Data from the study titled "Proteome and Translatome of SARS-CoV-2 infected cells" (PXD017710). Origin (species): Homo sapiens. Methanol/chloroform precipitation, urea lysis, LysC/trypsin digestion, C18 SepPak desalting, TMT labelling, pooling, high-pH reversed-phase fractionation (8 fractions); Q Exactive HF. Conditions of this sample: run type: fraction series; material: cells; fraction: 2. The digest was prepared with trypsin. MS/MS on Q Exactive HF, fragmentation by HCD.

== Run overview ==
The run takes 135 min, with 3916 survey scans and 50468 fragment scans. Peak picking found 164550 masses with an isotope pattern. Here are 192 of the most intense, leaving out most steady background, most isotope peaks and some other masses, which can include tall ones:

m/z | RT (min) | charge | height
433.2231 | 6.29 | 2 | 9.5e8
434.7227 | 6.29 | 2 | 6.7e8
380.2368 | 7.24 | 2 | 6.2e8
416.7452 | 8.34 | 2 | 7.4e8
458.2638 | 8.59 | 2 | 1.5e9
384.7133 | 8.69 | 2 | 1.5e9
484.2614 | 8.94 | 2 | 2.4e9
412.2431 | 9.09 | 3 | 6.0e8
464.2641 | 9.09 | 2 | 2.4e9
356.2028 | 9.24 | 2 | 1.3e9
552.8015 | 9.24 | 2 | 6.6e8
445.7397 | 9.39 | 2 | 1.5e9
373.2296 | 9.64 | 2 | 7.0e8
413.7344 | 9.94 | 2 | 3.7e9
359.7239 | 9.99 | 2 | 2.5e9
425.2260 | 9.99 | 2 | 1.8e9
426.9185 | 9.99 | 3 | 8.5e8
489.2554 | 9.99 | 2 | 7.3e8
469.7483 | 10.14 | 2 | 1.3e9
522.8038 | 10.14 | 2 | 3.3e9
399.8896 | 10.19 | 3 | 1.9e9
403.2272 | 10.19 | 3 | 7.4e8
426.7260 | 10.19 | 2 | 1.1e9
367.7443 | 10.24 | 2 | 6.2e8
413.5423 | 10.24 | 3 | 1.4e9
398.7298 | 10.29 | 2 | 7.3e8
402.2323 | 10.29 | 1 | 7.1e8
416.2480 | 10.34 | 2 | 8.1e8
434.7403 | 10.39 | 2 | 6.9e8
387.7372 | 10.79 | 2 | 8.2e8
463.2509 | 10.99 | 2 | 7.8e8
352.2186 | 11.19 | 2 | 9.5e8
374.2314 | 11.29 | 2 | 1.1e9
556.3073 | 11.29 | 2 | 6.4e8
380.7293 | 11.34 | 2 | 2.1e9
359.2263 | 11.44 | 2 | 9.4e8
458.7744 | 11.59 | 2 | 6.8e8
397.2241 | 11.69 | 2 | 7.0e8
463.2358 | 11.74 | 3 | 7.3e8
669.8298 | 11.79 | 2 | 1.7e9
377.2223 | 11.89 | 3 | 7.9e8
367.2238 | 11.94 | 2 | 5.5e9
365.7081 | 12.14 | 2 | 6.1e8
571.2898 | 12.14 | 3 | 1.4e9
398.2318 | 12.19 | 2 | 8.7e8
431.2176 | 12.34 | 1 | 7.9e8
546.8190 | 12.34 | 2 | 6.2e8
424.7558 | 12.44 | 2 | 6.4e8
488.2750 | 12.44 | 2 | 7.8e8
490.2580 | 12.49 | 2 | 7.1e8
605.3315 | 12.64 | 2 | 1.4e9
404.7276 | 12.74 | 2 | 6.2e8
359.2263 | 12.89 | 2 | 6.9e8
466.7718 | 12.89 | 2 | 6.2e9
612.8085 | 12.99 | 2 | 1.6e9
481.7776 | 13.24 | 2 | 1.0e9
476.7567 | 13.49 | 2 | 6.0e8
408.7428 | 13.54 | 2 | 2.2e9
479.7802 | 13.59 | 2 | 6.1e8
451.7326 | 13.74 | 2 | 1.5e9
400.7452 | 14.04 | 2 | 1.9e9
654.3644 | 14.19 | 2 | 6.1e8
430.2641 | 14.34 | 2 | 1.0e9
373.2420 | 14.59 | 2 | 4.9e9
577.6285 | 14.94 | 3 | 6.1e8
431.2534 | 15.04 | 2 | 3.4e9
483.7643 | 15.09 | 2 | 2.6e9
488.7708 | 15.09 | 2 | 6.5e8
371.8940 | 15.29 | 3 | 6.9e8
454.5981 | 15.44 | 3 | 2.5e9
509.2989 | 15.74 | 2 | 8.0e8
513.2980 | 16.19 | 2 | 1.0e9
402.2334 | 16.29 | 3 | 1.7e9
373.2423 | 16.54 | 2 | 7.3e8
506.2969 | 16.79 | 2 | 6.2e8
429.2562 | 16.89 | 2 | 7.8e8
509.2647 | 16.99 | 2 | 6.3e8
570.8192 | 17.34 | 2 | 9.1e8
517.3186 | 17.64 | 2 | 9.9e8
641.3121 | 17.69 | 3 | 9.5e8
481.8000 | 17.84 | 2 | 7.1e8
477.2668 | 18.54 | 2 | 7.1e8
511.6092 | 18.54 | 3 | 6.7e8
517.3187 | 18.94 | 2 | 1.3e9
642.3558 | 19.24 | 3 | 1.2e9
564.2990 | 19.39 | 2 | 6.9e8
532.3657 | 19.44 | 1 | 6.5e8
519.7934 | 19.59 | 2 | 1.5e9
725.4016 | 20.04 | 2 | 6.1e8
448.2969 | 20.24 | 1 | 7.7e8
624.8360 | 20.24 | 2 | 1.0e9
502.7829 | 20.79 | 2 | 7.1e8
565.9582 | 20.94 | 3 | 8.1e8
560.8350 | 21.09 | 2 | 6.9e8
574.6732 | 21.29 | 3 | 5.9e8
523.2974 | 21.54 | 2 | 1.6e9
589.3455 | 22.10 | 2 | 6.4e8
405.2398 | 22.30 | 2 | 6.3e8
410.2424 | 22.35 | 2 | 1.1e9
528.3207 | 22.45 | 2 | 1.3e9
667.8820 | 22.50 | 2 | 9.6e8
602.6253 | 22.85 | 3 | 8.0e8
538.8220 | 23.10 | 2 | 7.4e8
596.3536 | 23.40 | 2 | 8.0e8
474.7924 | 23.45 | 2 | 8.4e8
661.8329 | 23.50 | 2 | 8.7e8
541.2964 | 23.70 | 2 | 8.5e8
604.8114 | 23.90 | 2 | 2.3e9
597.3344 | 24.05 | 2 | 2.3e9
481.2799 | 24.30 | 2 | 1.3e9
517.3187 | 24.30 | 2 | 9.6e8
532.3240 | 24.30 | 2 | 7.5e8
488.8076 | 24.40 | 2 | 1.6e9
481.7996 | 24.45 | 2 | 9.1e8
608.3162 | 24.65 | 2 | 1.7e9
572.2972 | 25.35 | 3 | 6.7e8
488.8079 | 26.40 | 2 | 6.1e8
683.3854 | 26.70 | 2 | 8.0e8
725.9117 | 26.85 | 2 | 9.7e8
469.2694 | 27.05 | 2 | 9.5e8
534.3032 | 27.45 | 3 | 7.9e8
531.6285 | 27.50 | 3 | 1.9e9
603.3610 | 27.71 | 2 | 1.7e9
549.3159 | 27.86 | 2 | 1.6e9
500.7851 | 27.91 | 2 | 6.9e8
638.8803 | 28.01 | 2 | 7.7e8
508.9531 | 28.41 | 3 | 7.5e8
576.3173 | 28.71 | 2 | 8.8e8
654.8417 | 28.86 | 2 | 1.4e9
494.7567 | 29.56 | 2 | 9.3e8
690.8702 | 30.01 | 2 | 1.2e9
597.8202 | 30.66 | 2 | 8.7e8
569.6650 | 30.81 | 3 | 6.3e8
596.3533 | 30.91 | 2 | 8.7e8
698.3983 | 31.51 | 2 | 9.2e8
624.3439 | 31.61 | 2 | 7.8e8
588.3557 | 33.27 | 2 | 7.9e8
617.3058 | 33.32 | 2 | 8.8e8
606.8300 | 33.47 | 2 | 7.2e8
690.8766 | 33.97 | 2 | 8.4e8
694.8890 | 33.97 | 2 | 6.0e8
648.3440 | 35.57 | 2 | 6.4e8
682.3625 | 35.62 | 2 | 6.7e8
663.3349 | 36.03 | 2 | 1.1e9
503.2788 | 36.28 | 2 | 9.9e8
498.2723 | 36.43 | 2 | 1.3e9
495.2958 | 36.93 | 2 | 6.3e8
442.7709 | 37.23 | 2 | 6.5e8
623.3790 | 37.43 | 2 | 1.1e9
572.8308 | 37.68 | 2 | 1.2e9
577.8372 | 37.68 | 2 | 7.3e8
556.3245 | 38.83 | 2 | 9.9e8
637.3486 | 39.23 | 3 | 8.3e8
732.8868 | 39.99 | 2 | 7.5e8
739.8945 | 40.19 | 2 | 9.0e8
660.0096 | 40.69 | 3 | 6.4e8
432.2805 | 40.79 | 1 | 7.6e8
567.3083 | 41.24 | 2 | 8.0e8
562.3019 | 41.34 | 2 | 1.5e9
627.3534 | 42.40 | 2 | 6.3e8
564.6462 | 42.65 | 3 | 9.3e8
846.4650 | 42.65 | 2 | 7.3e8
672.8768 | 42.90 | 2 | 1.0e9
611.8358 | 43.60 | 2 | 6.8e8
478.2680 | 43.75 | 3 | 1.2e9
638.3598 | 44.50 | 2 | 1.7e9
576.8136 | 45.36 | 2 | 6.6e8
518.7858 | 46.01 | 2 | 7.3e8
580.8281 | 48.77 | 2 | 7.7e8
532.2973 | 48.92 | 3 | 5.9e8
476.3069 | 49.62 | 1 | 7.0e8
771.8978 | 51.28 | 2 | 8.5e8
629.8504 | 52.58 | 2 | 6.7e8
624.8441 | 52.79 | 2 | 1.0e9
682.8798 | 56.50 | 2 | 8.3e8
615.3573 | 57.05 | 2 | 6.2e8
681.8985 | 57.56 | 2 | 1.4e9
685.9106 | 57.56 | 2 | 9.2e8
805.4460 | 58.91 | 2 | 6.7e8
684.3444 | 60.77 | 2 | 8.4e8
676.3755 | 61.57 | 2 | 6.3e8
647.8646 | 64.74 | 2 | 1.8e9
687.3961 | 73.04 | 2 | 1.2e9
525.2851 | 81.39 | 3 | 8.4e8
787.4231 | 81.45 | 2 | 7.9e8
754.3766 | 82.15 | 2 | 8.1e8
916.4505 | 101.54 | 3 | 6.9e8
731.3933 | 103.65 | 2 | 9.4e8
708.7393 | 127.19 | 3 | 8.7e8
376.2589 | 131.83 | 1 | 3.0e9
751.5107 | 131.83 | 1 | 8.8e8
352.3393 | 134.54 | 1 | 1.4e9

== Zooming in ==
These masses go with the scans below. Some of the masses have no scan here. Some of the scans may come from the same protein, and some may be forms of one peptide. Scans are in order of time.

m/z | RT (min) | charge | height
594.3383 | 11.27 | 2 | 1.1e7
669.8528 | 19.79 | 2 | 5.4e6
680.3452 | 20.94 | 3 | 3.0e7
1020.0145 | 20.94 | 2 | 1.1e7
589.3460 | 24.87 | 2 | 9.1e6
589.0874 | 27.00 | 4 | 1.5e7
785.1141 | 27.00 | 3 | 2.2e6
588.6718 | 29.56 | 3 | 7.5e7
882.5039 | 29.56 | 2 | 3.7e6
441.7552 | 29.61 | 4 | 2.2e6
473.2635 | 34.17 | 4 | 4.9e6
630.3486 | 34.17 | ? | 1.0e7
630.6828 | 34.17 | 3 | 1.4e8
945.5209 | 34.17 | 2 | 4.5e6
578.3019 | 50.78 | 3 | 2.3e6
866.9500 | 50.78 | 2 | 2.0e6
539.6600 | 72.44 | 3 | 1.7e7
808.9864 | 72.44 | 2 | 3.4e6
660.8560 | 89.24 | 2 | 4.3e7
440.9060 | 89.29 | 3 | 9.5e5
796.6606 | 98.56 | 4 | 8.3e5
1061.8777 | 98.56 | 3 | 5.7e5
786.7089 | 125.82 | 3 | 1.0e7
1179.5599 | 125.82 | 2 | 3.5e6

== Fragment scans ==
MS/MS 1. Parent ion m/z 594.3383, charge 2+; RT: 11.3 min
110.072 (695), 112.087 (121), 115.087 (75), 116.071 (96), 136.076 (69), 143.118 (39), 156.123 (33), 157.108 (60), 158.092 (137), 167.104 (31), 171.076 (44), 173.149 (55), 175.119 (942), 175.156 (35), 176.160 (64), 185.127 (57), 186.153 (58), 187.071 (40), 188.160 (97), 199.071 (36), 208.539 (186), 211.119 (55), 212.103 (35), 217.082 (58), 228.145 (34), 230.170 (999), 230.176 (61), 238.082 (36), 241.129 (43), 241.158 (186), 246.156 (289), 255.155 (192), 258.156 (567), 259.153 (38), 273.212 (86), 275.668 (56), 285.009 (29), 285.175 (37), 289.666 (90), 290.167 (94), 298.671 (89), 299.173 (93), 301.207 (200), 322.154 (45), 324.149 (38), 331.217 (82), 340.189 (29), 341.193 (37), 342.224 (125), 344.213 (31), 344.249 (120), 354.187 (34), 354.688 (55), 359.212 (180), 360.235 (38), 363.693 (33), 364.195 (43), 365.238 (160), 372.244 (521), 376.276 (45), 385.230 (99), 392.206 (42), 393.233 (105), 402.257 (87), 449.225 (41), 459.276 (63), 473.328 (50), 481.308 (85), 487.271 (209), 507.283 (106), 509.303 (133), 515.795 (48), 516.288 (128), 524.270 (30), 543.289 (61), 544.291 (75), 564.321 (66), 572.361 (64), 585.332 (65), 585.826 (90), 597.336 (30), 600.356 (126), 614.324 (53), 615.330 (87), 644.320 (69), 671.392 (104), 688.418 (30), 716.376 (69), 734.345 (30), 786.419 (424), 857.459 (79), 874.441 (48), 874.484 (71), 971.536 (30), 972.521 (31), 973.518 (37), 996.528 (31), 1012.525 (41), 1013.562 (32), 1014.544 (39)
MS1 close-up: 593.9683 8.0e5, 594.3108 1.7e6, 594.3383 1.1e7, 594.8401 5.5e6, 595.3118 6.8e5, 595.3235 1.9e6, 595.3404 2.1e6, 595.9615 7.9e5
Call: [TMT6plex]-EQLADARR
Confidence: 99%
From: DNA topoisomerase 1 (TOP1, P11387)
Labelled peaks:
112.087 → imm R-NH3
157.108 → y1-H2O
158.092 → y1-NH3
175.119 → y1
230.170 → cleaved tag
331.217 → y2
359.212 → b1
385.230 → y3-NH3
402.257 → y3
459.276 → a2
487.271 → b2
507.283 → b7++
572.361 → a3
585.332 → parent-H2O++
585.826 → parent-NH3++
600.356 → b3
671.392 → b4
786.419 → b5
857.459 → b6
996.528 → b7-NH3
1013.562 → b7

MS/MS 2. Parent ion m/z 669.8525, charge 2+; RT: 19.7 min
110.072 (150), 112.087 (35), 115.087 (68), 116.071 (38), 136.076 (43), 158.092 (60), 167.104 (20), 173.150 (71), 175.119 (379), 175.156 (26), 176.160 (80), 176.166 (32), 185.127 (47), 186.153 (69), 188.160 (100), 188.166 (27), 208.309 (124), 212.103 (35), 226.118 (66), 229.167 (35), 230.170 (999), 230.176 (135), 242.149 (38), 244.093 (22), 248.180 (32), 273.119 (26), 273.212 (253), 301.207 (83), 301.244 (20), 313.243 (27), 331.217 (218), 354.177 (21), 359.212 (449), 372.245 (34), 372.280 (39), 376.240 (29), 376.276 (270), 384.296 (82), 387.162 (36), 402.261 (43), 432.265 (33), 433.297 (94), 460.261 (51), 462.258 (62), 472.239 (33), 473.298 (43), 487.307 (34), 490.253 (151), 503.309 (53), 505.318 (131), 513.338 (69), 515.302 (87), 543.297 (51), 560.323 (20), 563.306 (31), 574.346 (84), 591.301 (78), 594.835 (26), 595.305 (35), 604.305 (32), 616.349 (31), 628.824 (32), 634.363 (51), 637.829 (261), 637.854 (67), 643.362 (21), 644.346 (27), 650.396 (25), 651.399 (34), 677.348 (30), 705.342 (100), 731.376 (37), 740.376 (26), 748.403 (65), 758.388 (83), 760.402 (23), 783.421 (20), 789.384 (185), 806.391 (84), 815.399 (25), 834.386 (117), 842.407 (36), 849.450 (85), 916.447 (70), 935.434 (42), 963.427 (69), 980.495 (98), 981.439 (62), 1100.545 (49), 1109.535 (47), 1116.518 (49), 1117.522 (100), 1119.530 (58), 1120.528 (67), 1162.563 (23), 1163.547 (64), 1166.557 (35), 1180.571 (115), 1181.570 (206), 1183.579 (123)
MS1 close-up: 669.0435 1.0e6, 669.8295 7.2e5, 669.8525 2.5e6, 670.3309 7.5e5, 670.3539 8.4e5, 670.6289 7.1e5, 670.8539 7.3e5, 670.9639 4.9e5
Call: [TMT6plex]-EMTNEEK[TMT6plex]
Confidence: 99%
From: DNA topoisomerase 1 (TOP1, P11387)
Labelled peaks:
230.170 → cleaved tag
331.217 → a1
359.212 → b1
376.276 → y1
462.258 → a2
472.239 → b2-H2O
487.307 → y2-H2O
490.253 → b2
505.318 → y2
563.306 → a3
591.301 → b3
616.349 → y3-H2O
634.363 → y3
677.348 → a4
705.342 → b4
731.376 → y4-NH3
748.403 → y4
806.391 → a5
834.386 → b5
849.450 → y5
935.434 → a6
963.427 → b6
980.495 → y6

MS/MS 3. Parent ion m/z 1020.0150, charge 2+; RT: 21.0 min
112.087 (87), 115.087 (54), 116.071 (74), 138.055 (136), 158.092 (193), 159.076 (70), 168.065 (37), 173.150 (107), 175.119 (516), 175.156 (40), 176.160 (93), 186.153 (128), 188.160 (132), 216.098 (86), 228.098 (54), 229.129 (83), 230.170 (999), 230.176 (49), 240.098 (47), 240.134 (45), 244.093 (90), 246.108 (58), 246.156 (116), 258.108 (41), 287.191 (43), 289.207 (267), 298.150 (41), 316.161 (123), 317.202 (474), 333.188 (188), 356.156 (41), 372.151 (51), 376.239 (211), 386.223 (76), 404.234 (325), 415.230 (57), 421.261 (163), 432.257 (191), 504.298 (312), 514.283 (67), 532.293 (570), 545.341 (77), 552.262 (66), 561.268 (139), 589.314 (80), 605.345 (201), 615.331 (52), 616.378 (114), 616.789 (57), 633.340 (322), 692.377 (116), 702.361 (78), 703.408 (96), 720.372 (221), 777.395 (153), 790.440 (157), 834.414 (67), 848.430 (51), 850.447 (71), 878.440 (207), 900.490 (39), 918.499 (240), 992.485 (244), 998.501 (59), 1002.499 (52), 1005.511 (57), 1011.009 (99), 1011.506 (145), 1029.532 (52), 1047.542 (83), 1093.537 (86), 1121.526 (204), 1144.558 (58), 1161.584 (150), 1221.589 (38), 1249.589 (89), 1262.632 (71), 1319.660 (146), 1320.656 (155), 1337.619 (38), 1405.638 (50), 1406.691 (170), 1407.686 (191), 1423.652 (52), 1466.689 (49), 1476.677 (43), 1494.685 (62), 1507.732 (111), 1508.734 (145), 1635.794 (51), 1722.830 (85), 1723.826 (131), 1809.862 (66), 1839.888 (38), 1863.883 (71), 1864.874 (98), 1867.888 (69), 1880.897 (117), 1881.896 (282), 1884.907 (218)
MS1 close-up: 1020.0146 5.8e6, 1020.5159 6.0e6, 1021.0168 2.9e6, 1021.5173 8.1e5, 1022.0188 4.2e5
Call: [TMT6plex]-SSQTSGTNEQSSAIVSAR
Confidence: 99%
From: General vesicular transport factor p115 (USO1, O60763)
Labelled peaks:
112.087 → imm R-NH3
158.092 → y1-NH3
159.076 → int(GT)
175.119 → y1
216.098 → int(SQ)
228.098 → int(TSG-H2O)
229.129 → y2-NH3
230.170 → cleaved tag
240.098 → int(EQ-H2O)
244.093 → int(NE)
246.108 → int(TSG)
246.156 → y2
258.108 → int(EQ)
289.207 → a1
316.161 → y3-NH3
317.202 → b1
333.188 → y3
372.151 → int(NEQ)
376.239 → a2
386.223 → b2-H2O
404.234 → b2
415.230 → y4-NH3
432.257 → y4
504.298 → a3
514.283 → b3-H2O
532.293 → b3
545.341 → y5
605.345 → a4
615.331 → b4-H2O
616.378 → y6
633.340 → b4
692.377 → a5
702.361 → b5-H2O
703.408 → y7
720.372 → b5
777.395 → b6
790.440 → y8
850.447 → a7
878.440 → b7
900.490 → y9-H2O
918.499 → y9
992.485 → b8
1011.009 → parent-H2O++
1011.506 → parent-NH3++
1029.532 → y10-H2O
1047.542 → y10
1093.537 → a9
1121.526 → b9
1144.558 → y11-NH3
1161.584 → y11
1221.589 → a10
1249.589 → b10
1262.632 → y12
1319.660 → y13
1320.656 → y13 M+1
1405.638 → b12-H2O
1406.691 → y14
1407.686 → y14 M+1
1423.652 → b12
1466.689 → a13
1476.677 → b13-H2O
1494.685 → b13
1507.732 → y15
1508.734 → y15 M+1
1635.794 → y16
1722.830 → y17
1723.826 → y17 M+1

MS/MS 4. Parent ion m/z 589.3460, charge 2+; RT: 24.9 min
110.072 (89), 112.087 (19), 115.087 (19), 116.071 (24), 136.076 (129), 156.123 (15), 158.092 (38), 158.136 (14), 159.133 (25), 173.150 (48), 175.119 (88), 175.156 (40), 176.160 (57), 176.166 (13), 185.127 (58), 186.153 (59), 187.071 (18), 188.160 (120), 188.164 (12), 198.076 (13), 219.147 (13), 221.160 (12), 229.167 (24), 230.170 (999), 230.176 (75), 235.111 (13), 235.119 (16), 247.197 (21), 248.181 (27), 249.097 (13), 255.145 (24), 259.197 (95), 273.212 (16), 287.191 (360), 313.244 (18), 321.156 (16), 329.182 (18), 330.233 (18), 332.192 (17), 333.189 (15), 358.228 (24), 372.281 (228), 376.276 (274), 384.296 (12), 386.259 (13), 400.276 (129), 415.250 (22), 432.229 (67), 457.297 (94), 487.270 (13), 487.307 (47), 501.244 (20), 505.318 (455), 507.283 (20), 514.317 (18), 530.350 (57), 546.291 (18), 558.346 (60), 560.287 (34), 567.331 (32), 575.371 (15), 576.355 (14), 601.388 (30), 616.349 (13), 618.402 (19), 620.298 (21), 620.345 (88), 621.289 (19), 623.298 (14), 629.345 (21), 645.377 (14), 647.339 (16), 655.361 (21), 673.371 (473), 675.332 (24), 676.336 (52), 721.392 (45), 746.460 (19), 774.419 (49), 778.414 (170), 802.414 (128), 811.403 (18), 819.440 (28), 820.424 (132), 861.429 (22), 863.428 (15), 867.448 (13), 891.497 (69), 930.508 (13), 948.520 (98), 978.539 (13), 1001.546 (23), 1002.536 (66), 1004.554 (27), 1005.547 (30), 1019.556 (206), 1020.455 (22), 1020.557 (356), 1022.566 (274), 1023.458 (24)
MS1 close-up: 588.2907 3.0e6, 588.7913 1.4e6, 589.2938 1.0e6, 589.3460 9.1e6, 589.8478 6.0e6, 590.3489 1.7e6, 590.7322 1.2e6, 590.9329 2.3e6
Call: [TMT6plex]-GIGTDEK[TMT6plex]
Confidence: 99%
From: Annexin A6 (ANXA6, P08133) (or a close relative)
Labelled peaks:
230.170 → cleaved tag
259.197 → a1
287.191 → b1
372.281 → a2
376.276 → y1
400.276 → b2
457.297 → b3
487.307 → y2-H2O
505.318 → y2
530.350 → a4
558.346 → b4
620.345 → y3
645.377 → a5
655.361 → b5-H2O
673.371 → b5
721.392 → y4
774.419 → a6
778.414 → y5
802.414 → b6
891.497 → y6

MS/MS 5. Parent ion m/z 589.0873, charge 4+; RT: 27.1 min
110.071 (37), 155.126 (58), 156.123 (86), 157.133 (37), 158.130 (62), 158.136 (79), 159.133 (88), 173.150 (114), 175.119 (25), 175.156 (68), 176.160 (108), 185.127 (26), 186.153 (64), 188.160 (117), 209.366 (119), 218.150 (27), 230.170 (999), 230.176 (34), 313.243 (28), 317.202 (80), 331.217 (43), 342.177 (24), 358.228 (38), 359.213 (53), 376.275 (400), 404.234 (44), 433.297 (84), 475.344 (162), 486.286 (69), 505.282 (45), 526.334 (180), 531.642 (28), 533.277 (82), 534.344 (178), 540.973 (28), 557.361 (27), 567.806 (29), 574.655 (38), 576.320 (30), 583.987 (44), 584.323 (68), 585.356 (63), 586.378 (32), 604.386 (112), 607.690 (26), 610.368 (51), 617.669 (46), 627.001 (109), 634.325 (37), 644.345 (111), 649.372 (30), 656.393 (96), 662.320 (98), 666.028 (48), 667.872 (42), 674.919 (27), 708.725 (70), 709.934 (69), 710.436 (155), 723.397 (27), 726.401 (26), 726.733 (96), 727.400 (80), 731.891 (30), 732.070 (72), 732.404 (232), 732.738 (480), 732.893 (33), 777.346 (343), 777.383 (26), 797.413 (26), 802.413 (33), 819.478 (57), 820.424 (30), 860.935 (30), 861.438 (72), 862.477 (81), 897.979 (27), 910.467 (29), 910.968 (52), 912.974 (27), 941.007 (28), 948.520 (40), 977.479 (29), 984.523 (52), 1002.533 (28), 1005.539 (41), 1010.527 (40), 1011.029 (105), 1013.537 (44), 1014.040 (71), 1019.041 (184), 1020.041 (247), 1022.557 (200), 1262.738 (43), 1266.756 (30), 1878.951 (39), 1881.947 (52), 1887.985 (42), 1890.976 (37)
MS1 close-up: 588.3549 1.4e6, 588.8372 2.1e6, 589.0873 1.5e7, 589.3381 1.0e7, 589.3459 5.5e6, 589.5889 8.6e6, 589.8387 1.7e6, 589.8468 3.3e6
Call: [TMT6plex]-SSEEDK[TMT6plex]K[TMT6plex]EEEVK[TMT6plex]
Confidence: 99%
From: General vesicular transport factor p115 (USO1, O60763)
Labelled peaks:
230.170 → cleaved tag
317.202 → b1
376.275 → y1
404.234 → b2
475.344 → y2
505.282 → a3
526.334 → y7+++
533.277 → b3
540.973 → b8+++
567.806 → b6++
583.987 → b9+++
584.323 → b9+++ M+1
586.378 → y3-H2O
604.386 → y3
607.690 → y9+++
610.368 → y6++
627.001 → b10+++
634.325 → a4
662.320 → b4
777.346 → b5
862.477 → y5
Further peaks fit a co-eluting peptide: [TMT6plex]-EGLDSAK[TMT6plex]/2 at m/z 589.35, with y3 534.344, b4 644.345, y4 649.372, b6 802.413, y6 819.478

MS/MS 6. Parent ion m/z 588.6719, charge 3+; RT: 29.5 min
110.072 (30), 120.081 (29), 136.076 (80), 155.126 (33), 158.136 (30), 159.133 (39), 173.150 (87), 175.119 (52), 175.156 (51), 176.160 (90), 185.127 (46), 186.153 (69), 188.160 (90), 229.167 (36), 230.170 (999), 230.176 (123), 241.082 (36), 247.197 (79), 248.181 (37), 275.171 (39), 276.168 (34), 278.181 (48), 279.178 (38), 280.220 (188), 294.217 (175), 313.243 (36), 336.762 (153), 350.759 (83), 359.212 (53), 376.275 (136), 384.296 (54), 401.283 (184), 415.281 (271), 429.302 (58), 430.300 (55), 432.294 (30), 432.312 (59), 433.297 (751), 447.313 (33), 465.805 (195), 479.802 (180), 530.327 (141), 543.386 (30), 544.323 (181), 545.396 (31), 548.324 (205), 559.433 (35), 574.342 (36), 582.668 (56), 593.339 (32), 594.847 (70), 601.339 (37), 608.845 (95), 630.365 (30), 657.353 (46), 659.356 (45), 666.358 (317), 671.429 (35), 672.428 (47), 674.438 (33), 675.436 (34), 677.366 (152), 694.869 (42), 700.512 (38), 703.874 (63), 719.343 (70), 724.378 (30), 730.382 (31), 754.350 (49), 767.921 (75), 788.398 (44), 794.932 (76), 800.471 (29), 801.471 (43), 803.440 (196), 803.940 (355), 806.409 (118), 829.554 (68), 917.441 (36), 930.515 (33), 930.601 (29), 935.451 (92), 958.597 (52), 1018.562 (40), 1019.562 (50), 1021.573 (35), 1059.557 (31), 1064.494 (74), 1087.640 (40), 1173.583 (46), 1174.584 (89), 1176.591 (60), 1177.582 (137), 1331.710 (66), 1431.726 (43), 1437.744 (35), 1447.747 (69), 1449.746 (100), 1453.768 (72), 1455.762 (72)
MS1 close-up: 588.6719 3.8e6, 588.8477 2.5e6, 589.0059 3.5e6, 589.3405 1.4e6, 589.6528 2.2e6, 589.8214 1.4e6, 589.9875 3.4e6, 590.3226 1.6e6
Call: [TMT6plex]-K[TMT6plex]LEEEEDGK[TMT6plex]
Confidence: 99%
From: DNA topoisomerase 1 (TOP1, P11387)
Labelled peaks:
230.170 → cleaved tag
294.217 → b1++
350.759 → b2++
376.275 → y1
415.281 → b3++
433.297 → y2
479.802 → b4++
544.323 → b5++
548.324 → y3
559.433 → a1
582.668 → parent-H2O+++
608.845 → b6++
657.353 → b7-H2O++
659.356 → y4-H2O
666.358 → b7++
677.366 → y4
694.869 → b8++
700.512 → b2
788.398 → y5-H2O
806.409 → y5
829.554 → b3
917.441 → y6-H2O
930.601 → a4
935.451 → y6
958.597 → b4
1064.494 → y7
1087.640 → b5
1177.582 → y8
1331.710 → b7

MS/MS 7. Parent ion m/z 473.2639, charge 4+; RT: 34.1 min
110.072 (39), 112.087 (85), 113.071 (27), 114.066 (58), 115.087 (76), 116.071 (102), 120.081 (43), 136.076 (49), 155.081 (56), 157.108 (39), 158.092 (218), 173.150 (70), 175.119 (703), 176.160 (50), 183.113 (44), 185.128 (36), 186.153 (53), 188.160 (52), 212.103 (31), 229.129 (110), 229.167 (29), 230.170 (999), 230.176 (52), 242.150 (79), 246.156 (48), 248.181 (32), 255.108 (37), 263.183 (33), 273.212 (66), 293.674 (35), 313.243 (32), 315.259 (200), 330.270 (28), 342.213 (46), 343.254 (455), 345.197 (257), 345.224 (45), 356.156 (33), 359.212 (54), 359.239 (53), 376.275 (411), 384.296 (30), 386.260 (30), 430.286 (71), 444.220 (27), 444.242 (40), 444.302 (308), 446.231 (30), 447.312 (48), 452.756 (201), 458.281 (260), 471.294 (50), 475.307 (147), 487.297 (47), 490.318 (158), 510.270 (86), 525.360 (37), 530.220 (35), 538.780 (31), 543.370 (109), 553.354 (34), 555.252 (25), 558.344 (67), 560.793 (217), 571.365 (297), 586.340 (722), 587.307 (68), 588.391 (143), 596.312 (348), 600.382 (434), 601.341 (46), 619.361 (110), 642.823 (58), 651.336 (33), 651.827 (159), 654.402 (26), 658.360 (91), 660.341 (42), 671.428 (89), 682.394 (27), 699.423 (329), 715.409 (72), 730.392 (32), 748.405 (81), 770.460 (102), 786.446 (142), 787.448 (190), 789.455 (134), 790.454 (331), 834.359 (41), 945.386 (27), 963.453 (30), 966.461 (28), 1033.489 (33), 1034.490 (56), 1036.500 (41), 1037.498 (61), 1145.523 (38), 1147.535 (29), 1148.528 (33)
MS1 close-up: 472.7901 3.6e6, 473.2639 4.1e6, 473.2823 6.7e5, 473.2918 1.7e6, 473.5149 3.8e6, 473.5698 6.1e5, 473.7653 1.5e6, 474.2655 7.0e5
Call: [TMT6plex]-LEVQATDREENK[TMT6plex]
Confidence: 99%
From: DNA topoisomerase 1 (TOP1, P11387)
Labelled peaks:
112.087 → imm R-NH3
230.170 → cleaved tag
315.259 → a1
343.254 → b1
376.275 → y1
444.220 → int(ATDR)
444.242 → y5-NH3++
444.302 → a2
452.756 → y5++
490.318 → y2
510.270 → y6++
530.220 → int(DREE)
543.370 → a3
553.354 → b3-H2O
560.793 → y7++
571.365 → b3
587.307 → y8-H2O++
596.312 → y8++
619.361 → y3
651.336 → y9-H2O++
651.827 → y9-NH3++
660.341 → y9++
671.428 → a4
682.394 → b4-NH3
699.423 → b4
730.392 → y4-H2O
748.405 → y4
770.460 → b5

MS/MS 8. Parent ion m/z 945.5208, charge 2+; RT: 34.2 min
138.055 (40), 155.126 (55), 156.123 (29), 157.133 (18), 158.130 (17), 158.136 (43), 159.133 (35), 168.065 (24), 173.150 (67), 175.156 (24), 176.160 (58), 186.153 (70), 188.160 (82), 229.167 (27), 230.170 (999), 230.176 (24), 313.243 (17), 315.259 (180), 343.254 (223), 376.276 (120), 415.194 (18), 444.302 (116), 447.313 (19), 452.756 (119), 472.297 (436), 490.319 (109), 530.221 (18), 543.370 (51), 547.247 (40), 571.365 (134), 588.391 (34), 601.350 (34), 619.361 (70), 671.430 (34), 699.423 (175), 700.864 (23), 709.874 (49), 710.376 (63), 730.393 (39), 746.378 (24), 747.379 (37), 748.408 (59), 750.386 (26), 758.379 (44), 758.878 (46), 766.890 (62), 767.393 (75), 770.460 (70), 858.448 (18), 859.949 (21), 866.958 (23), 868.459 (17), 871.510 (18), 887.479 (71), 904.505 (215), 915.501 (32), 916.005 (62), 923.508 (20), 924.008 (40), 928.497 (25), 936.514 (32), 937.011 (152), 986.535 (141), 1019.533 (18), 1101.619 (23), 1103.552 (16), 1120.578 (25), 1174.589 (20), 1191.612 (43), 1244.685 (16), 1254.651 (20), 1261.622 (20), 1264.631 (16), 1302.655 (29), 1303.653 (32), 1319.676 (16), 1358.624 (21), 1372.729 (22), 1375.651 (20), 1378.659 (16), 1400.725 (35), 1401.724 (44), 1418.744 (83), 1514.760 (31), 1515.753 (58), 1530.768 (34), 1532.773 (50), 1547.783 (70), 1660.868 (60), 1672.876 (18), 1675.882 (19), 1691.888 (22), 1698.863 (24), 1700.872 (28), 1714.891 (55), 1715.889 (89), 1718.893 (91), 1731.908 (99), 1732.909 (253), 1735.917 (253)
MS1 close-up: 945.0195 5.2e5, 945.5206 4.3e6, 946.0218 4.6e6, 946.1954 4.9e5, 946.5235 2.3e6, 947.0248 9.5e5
The same neutral mass as scan 7, in a different charge state and at about the same time. The peaks in common include scan 7's b1, b3, b4, b5, y1, y2, y3 and y4.
Call: [TMT6plex]-LEVQATDREENK[TMT6plex]
Confidence: 99%
From: DNA topoisomerase 1 (TOP1, P11387)
Labelled peaks:
230.170 → cleaved tag
315.259 → a1
343.254 → b1
376.276 → y1
415.194 → int(REE)
444.302 → a2
472.297 → b2
490.319 → y2
530.221 → int(DREE)
543.370 → a3
571.365 → b3
601.350 → y3-H2O
619.361 → y3
671.430 → a4
699.423 → b4
700.864 → b10++
709.874 → y10++
710.376 → y10++ M+1
730.393 → y4-H2O
748.408 → y4
770.460 → b5
871.510 → b6
887.479 → y5-NH3
904.505 → y5
936.514 → parent-H2O++
937.011 → parent-NH3++
986.535 → b7
1019.533 → y6
1103.552 → y7-NH3
1120.578 → y7
1174.589 → y8-NH3
1191.612 → y8
1254.651 → b9-NH3
1302.655 → y9-NH3
1303.653 → y9-NH3 M+1
1319.676 → y9
1372.729 → a10
1400.725 → b10
1401.724 → y10-NH3
1418.744 → y10
1514.760 → b11
1530.768 → y11-NH3
1547.783 → y11

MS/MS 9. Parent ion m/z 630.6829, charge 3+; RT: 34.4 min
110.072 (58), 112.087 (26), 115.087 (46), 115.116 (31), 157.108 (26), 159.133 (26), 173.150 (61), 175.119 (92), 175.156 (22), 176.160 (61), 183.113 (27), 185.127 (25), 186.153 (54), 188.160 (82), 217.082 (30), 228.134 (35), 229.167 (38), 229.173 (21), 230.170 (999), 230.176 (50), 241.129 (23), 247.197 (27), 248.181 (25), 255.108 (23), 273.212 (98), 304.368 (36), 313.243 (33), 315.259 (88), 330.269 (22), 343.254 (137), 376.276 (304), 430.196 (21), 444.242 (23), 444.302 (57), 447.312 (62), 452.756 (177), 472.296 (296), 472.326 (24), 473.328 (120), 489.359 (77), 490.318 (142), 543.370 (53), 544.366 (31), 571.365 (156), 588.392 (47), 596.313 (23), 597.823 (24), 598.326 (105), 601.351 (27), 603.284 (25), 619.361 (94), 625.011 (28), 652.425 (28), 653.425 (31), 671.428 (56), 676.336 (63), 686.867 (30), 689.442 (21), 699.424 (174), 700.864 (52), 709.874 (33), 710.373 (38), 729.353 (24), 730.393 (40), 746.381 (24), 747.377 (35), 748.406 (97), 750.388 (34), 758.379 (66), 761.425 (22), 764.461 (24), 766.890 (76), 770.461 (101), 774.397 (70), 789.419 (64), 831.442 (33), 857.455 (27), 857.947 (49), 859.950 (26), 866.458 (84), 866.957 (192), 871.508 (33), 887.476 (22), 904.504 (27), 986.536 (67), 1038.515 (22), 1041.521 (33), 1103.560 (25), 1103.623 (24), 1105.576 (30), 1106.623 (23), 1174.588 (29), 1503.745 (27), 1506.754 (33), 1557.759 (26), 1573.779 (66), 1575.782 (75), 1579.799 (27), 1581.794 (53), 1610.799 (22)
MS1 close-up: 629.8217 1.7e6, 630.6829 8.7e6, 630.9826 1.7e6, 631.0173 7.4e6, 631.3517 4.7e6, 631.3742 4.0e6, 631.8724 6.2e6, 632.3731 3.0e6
Same neutral mass as scan 8, at another charge and at about the same time. Recurring here: scan 8's b7, b10++, y1, y2, y3, y4, y5 and y10++.
Call: [TMT6plex]-LEVQATDREENK[TMT6plex]
Confidence: 99%
From: DNA topoisomerase 1 (TOP1, P11387)
Labelled peaks:
112.087 → imm R-NH3
230.170 → cleaved tag
315.259 → a1
343.254 → b1
376.276 → y1
444.242 → y5-NH3++
444.302 → a2
452.756 → y5++
472.296 → b2
490.318 → y2
543.370 → a3
571.365 → b3
596.313 → y8++
601.351 → y3-H2O
619.361 → y3
625.011 → parent-NH3+++
671.428 → a4
699.424 → b4
700.864 → b10++
709.874 → y10++
710.373 → y10++ M+1
730.393 → y4-H2O
748.406 → y4
770.461 → b5
774.397 → y11++
871.508 → b6
887.476 → y5-NH3
904.504 → y5
986.536 → b7
1103.560 → y7-NH3
1174.588 → y8-NH3

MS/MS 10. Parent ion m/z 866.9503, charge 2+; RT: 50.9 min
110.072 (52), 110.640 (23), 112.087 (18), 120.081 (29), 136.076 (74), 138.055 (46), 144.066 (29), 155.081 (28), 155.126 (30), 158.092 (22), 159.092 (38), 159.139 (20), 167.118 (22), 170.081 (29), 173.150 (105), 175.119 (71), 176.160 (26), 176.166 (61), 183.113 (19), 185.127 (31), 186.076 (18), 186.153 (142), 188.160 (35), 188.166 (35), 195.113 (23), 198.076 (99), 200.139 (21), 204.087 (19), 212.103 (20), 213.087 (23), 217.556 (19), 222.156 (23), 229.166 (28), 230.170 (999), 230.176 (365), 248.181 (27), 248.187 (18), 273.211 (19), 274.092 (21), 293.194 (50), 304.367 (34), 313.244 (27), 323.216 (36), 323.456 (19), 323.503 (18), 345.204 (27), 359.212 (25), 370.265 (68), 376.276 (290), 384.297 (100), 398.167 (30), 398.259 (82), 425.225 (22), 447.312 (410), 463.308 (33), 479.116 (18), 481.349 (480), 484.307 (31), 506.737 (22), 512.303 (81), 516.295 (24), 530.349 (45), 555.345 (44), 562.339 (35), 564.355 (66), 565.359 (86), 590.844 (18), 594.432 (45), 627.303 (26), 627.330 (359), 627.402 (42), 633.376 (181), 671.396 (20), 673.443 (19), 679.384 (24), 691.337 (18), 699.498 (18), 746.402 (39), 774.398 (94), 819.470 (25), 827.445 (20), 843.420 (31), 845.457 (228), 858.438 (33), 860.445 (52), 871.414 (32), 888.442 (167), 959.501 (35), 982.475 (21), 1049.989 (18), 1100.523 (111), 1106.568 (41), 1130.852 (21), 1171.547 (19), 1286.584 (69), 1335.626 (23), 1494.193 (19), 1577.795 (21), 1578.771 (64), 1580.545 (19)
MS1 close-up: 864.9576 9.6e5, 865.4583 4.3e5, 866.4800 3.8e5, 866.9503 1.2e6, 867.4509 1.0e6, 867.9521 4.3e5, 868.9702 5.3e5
Call: [TMT6plex]-PANDFNPDADAK[TMT6plex]
Confidence: 99%
From: Annexin A6 (ANXA6, P08133)
Labelled peaks:
120.081 → imm F
230.170 → cleaved tag
370.265 → a2
376.276 → y1
398.167 → int(NPDA)
398.259 → b2
447.312 → y2
484.307 → a3
512.303 → b3
562.339 → y3
627.330 → b4
633.376 → y4
746.402 → a5
774.398 → b5
827.445 → y6-H2O
845.457 → y6
858.438 → parent-NH3++
860.445 → a6
871.414 → b6-NH3
888.442 → b6
959.501 → y7
1100.523 → b8
1106.568 → y8
1286.584 → b10
1335.626 → y10

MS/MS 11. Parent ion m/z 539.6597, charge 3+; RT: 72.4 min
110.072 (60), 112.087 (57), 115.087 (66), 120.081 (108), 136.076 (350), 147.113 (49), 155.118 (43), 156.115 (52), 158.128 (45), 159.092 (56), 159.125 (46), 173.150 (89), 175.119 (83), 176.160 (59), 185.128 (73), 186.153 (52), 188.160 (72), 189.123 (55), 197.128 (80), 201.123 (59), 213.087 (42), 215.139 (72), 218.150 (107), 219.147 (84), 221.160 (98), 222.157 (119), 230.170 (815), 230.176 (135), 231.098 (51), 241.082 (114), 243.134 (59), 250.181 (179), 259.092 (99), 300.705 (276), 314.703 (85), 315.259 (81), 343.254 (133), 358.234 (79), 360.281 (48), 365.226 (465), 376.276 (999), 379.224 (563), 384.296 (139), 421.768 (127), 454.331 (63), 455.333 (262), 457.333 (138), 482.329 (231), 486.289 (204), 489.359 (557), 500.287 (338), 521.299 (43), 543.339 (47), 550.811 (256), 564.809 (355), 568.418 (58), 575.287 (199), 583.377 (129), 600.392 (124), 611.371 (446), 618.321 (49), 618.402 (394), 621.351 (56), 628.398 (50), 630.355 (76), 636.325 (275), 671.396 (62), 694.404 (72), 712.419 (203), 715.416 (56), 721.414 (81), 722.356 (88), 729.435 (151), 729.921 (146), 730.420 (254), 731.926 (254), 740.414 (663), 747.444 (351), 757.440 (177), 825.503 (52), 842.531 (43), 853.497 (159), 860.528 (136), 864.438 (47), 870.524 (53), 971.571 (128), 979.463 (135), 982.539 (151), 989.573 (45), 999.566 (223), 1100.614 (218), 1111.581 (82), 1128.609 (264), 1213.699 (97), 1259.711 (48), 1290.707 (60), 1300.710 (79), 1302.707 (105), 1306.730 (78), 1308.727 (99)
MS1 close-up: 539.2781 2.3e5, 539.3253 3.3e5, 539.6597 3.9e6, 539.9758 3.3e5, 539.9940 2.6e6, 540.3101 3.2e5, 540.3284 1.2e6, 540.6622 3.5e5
Call: [TMT6plex]-LREEIEELK[TMT6plex]
Confidence: 99%
From: General vesicular transport factor p115 (USO1, O60763)
Labelled peaks:
112.087 → imm R-NH3
215.139 → int(EI-CO)
230.170 → cleaved tag
231.098 → int(EE-CO)
241.082 → int(EE-H2O)
243.134 → int(EI)
250.181 → b2++
259.092 → int(EE)
314.703 → b3++
315.259 → a1
343.254 → b1
376.276 → y1
379.224 → b4++
482.329 → b2-NH3
489.359 → y2
500.287 → b6++
550.811 → y7-H2O++
564.809 → b7++
600.392 → y3-H2O
611.371 → b3-NH3
618.402 → y3
621.351 → b8++
628.398 → b3
729.435 → y4-H2O
730.420 → y4-NH3
740.414 → b4-NH3
747.444 → y4
757.440 → b4
842.531 → a5
853.497 → b5-NH3
860.528 → y5
870.524 → b5
971.571 → a6
982.539 → b6-NH3
989.573 → y6
999.566 → b6
1100.614 → a7
1111.581 → b7-NH3
1128.609 → b7

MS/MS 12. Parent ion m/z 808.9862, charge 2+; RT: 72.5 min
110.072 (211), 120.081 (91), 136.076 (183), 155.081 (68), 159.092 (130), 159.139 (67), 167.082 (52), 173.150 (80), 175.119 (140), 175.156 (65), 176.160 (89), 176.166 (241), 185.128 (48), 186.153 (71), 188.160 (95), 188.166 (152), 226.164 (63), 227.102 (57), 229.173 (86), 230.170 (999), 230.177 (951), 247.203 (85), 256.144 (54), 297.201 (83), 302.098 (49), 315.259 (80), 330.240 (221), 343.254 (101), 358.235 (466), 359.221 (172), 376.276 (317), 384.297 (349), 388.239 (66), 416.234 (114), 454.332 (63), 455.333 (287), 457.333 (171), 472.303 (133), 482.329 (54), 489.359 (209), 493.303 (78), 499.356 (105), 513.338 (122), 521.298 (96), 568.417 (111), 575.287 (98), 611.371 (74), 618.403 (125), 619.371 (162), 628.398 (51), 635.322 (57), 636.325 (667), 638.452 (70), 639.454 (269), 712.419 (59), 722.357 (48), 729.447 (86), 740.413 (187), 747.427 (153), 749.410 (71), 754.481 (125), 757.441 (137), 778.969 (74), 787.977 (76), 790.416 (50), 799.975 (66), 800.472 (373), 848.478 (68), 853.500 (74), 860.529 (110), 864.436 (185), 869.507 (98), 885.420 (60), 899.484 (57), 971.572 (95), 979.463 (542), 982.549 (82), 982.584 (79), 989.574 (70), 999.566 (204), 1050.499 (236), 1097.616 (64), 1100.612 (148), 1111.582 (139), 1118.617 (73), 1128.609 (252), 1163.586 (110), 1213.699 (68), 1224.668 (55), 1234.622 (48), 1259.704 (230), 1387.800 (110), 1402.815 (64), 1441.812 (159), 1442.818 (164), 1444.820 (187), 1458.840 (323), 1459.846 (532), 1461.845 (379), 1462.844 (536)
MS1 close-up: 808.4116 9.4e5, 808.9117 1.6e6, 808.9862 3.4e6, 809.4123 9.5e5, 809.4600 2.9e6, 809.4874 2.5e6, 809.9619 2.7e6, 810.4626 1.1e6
The same neutral mass as scan 11, at another charge and at about the same time. Recurring here: that scan's b4, b6, b7, y1, y2, y3, y5 and y6.
Call: [TMT6plex]-LREEIEELK[TMT6plex]
Confidence: 99%
From: General vesicular transport factor p115 (USO1, O60763)
Labelled peaks:
230.170 → cleaved tag
315.259 → a1
343.254 → b1
376.276 → y1
482.329 → b2-NH3
489.359 → y2
499.356 → b2
611.371 → b3-NH3
618.403 → y3
628.398 → b3
729.447 → a4
740.413 → b4-NH3
757.441 → b4
799.975 → parent-H2O++
800.472 → parent-NH3++
853.500 → b5-NH3
860.529 → y5
971.572 → a6
982.549 → b6-NH3
989.574 → y6
999.566 → b6
1100.612 → y7-H2O
1111.582 → b7-NH3
1118.617 → y7
1128.609 → b7
1224.668 → b8-NH3

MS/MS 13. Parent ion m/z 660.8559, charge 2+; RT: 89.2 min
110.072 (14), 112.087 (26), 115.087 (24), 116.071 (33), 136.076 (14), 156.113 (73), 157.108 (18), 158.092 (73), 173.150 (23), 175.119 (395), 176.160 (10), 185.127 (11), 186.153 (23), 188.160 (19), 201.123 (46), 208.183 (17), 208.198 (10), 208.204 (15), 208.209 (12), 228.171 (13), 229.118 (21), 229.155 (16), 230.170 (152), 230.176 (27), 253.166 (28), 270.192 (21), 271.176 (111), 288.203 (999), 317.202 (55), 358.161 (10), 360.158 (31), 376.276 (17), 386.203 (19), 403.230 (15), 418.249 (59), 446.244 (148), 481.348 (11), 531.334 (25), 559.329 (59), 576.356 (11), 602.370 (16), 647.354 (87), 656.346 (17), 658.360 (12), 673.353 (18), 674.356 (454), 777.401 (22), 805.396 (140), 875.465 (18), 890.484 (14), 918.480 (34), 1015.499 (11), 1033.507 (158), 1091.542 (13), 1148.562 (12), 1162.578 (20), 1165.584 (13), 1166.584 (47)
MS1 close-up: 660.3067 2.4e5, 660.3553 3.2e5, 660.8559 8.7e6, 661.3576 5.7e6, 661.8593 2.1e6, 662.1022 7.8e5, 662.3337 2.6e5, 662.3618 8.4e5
Call: [TMT6plex]-SELDMLDIR
Confidence: 99%
From: Annexin A6 (ANXA6, P08133)
Labelled peaks:
112.087 → imm R-NH3
157.108 → y1-H2O
158.092 → y1-NH3
175.119 → y1
201.123 → int(LD-CO)
229.118 → int(LD)
230.170 → cleaved tag
270.192 → y2-H2O
271.176 → y2-NH3
288.203 → y2
317.202 → b1
358.161 → int(ELD)
360.158 → int(LDM)
386.203 → y3-NH3
403.230 → y3
418.249 → a2
446.244 → b2
531.334 → a3
559.329 → b3
647.354 → y5
656.346 → b4-H2O
674.356 → b4
777.401 → a5
805.396 → b5
875.465 → y7
890.484 → a6
918.480 → b6
1015.499 → b7-H2O
1033.507 → b7

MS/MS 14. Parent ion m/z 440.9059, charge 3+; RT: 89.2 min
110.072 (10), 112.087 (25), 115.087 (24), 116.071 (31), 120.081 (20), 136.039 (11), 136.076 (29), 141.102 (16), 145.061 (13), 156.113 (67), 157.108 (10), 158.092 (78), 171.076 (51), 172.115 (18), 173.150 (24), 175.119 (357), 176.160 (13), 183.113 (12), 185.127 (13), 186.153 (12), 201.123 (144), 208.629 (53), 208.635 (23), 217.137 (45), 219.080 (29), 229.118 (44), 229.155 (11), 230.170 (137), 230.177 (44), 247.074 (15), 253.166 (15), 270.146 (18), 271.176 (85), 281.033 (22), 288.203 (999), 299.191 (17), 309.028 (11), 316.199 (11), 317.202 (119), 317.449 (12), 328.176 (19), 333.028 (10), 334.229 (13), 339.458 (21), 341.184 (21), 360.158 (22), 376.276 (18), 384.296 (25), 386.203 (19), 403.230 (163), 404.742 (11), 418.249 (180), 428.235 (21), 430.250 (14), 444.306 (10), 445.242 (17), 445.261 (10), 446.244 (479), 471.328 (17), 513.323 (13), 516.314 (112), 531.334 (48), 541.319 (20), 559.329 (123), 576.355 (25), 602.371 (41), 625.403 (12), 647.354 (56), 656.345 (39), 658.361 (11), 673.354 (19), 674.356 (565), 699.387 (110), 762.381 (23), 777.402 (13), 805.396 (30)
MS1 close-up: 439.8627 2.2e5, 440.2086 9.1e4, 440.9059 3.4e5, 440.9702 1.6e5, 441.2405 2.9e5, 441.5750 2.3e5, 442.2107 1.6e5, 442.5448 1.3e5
The same neutral mass as scan 13, at another charge and at about the same time. Shared peaks include that scan's b2, b3, b4, b5, y1, y2, y3 and y5.
Call: [TMT6plex]-SELDMLDIR
Confidence: 99%
From: Annexin A6 (ANXA6, P08133)
Labelled peaks:
112.087 → imm R-NH3
157.108 → y1-H2O
158.092 → y1-NH3
175.119 → y1
201.123 → int(LD-CO)
219.080 → int(DM-CO)
229.118 → int(LD)
230.170 → cleaved tag
247.074 → int(DM)
271.176 → y2-NH3
288.203 → y2
317.202 → b1
360.158 → int(LDM)
386.203 → y3-NH3
403.230 → y3
418.249 → a2
428.235 → b2-H2O
446.244 → b2
516.314 → y4
531.334 → a3
541.319 → b3-H2O
559.329 → b3
647.354 → y5
656.345 → b4-H2O
674.356 → b4
762.381 → y6
777.402 → a5
805.396 → b5

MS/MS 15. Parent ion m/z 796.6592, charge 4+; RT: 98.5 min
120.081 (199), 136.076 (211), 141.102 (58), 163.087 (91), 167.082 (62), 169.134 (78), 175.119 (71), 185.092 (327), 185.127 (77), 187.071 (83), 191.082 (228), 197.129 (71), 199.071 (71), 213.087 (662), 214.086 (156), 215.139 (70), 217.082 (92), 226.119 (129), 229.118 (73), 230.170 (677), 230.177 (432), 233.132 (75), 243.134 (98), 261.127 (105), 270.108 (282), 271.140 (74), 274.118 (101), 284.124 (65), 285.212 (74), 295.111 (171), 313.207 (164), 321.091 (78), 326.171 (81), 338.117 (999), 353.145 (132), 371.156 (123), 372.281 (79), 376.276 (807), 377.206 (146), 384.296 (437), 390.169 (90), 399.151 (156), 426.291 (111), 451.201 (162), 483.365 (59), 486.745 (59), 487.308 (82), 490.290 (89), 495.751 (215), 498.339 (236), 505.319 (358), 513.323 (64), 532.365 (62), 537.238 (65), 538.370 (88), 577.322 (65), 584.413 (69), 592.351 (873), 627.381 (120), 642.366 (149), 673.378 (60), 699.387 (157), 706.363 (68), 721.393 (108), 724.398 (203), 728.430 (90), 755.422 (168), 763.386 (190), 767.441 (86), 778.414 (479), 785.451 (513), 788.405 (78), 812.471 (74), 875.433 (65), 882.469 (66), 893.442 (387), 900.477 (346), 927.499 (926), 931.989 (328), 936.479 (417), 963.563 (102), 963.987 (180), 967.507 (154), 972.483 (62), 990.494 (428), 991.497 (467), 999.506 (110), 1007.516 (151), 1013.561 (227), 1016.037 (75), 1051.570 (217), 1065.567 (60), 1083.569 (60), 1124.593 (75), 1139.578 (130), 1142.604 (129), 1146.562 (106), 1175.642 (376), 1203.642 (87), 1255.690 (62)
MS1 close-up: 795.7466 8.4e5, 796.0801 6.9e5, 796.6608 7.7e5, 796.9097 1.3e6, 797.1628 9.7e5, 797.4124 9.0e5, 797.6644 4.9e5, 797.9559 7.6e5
Call: [TMT6plex]-M[Oxidation]ISEGLDPDLLERPDAPVPDGESEK[TMT6plex]
Confidence: 99%
From: WASH complex subunit 3 (WASHC3, Q9Y3C0)
Labelled peaks:
230.170 → cleaved tag
270.108 → int(PDG)
284.124 → int(PDA)
326.171 → int(LDP)
376.276 → y1
377.206 → b1
399.151 → int(PDGE)
426.291 → b2-CH4SO
486.745 → y7-H2O++
487.308 → y2-H2O
490.290 → b2
495.751 → y7++
505.319 → y2
513.323 → b3-CH4SO
577.322 → b3
592.351 → y3
642.366 → b4-CH4SO
699.387 → b5-CH4SO
706.363 → b4
721.393 → y4
724.398 → int(PDLLER)
763.386 → b5
778.414 → y5
812.471 → b6-CH4SO
875.433 → y6-H2O
893.442 → y6
927.499 → b7-CH4SO
936.479 → y24+++
963.987 → b15++
972.483 → y7-H2O
990.494 → y7
991.497 → b7
999.506 → b16++
1139.578 → b9-CH4SO

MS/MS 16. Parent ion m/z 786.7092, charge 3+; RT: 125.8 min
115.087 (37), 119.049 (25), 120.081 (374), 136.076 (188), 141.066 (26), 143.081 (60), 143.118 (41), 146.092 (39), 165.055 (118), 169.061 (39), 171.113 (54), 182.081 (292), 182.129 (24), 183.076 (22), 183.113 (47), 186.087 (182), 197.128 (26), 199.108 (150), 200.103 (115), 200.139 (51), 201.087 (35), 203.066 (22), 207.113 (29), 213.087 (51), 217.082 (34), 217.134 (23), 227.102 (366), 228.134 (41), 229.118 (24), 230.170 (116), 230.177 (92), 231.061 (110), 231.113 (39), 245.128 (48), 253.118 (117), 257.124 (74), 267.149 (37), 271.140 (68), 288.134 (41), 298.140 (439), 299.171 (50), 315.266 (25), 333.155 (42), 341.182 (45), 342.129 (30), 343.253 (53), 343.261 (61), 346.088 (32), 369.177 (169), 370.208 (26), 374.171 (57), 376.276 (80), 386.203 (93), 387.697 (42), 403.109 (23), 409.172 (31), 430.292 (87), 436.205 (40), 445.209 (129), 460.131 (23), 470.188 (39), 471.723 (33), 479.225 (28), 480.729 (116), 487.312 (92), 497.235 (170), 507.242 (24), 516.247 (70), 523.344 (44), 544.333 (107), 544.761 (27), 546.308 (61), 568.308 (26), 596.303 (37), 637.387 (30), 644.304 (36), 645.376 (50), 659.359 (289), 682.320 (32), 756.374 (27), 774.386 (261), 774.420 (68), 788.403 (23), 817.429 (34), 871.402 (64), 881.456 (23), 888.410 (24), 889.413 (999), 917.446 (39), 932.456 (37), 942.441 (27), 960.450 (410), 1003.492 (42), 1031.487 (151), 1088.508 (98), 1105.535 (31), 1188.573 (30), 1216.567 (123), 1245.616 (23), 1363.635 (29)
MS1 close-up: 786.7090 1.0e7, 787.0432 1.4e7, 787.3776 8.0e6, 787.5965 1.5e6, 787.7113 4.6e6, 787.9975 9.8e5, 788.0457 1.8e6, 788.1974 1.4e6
Call: [TMT6plex]-LSGGDDDAAGQFFPEAAQVAY
Confidence: 99%
From: Annexin A6 (ANXA6, P08133)
Labelled peaks:
115.087 → int(AA-CO)
120.081 → imm F
136.076 → imm Y
143.081 → int(AA)
143.118 → int(VA-CO)
171.113 → int(VA)
182.081 → y1
183.076 → int(EA-H2O)
186.087 → int(GQ)
199.108 → int(PE-CO)
200.103 → int(AQ)
200.139 → int(QV-CO)
201.087 → int(EA)
203.066 → int(DD-CO)
217.134 → int(FP-CO)
227.102 → int(PE)
228.134 → int(QV)
230.170 → cleaved tag
231.061 → int(DD)
245.128 → int(FP)
253.118 → y2
257.124 → int(AGQ)
271.140 → int(AAQ)
298.140 → int(PEA)
299.171 → int(AQV)
333.155 → int(GQF)
343.253 → b1
346.088 → int(DDD)
369.177 → int(PEAA)
370.208 → int(AAQV)
374.171 → int(FPE)
403.109 → int(GDDD)
430.292 → b2
445.209 → int(FPEA)
487.312 → b3
497.235 → int(PEAAQ)
544.333 → b4
596.303 → int(PEAAQV)
659.359 → b5
756.374 → b6-H2O
774.386 → b6
871.402 → b7-H2O
889.413 → b7
932.456 → a8
942.441 → b8-H2O
960.450 → b8
1003.492 → a9
1031.487 → b9
1088.508 → b10
1188.573 → a11
1216.567 → b11
1363.635 → b12

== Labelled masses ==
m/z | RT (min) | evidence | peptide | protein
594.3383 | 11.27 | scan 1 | [TMT6plex]-EQLADARR | TOP1
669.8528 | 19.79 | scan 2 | [TMT6plex]-EMTNEEK[TMT6plex] | TOP1
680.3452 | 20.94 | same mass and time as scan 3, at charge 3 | [TMT6plex]-SSQTSGTNEQSSAIVSAR | USO1
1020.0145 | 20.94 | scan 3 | [TMT6plex]-SSQTSGTNEQSSAIVSAR | USO1
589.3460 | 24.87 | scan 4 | [TMT6plex]-GIGTDEK[TMT6plex] | ANXA6 (or a close relative)
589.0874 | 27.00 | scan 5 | [TMT6plex]-SSEEDK[TMT6plex]K[TMT6plex]EEEVK[TMT6plex] | USO1
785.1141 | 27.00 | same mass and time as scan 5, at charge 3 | [TMT6plex]-SSEEDK[TMT6plex]K[TMT6plex]EEEVK[TMT6plex] | USO1
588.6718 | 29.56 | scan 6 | [TMT6plex]-K[TMT6plex]LEEEEDGK[TMT6plex] | TOP1
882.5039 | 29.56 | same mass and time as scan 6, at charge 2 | [TMT6plex]-K[TMT6plex]LEEEEDGK[TMT6plex] | TOP1
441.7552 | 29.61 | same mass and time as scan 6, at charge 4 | [TMT6plex]-K[TMT6plex]LEEEEDGK[TMT6plex] | TOP1
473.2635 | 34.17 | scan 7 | [TMT6plex]-LEVQATDREENK[TMT6plex] | TOP1
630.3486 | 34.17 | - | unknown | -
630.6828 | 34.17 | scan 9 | [TMT6plex]-LEVQATDREENK[TMT6plex] | TOP1
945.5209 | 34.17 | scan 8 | [TMT6plex]-LEVQATDREENK[TMT6plex] | TOP1
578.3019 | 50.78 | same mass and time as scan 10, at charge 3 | [TMT6plex]-PANDFNPDADAK[TMT6plex] | ANXA6
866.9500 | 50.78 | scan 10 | [TMT6plex]-PANDFNPDADAK[TMT6plex] | ANXA6
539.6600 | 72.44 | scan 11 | [TMT6plex]-LREEIEELK[TMT6plex] | USO1
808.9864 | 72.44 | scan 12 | [TMT6plex]-LREEIEELK[TMT6plex] | USO1
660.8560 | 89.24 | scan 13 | [TMT6plex]-SELDMLDIR | ANXA6
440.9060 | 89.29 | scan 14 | [TMT6plex]-SELDMLDIR | ANXA6
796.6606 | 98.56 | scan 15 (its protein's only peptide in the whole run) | [TMT6plex]-M[Oxidation]ISEGLDPDLLERPDAPVPDGESEK[TMT6plex] | WASHC3 (rests on one peptide)
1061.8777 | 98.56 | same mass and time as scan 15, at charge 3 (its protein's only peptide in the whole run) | [TMT6plex]-M[Oxidation]ISEGLDPDLLERPDAPVPDGESEK[TMT6plex] | WASHC3 (rests on one peptide)
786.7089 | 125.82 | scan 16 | [TMT6plex]-LSGGDDDAAGQFFPEAAQVAY | ANXA6
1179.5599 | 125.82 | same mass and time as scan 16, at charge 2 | [TMT6plex]-LSGGDDDAAGQFFPEAAQVAY | ANXA6

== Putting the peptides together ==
- Scans 1, 2, 6, 7, 8 and 9: 4 peptides of DNA topoisomerase 1 (TOP1, P11387). These scans cover residues 164-172, 285-291, 656-663 and 701-712 of its 765 residues.
- Scans 3, 5, 11 and 12: 3 peptides of General vesicular transport factor p115 (USO1, O60763). These scans cover residues 631-642, 735-743 and 765-782 of its 962 residues.
- Scans 4, 10, 13, 14 and 16: 4 peptides of Annexin A6 (ANXA6, P08133). These scans cover residues 107-113, 282-290, 320-340 and 359-370 of its 673 residues. 1 of the peptides could also come from a close relative.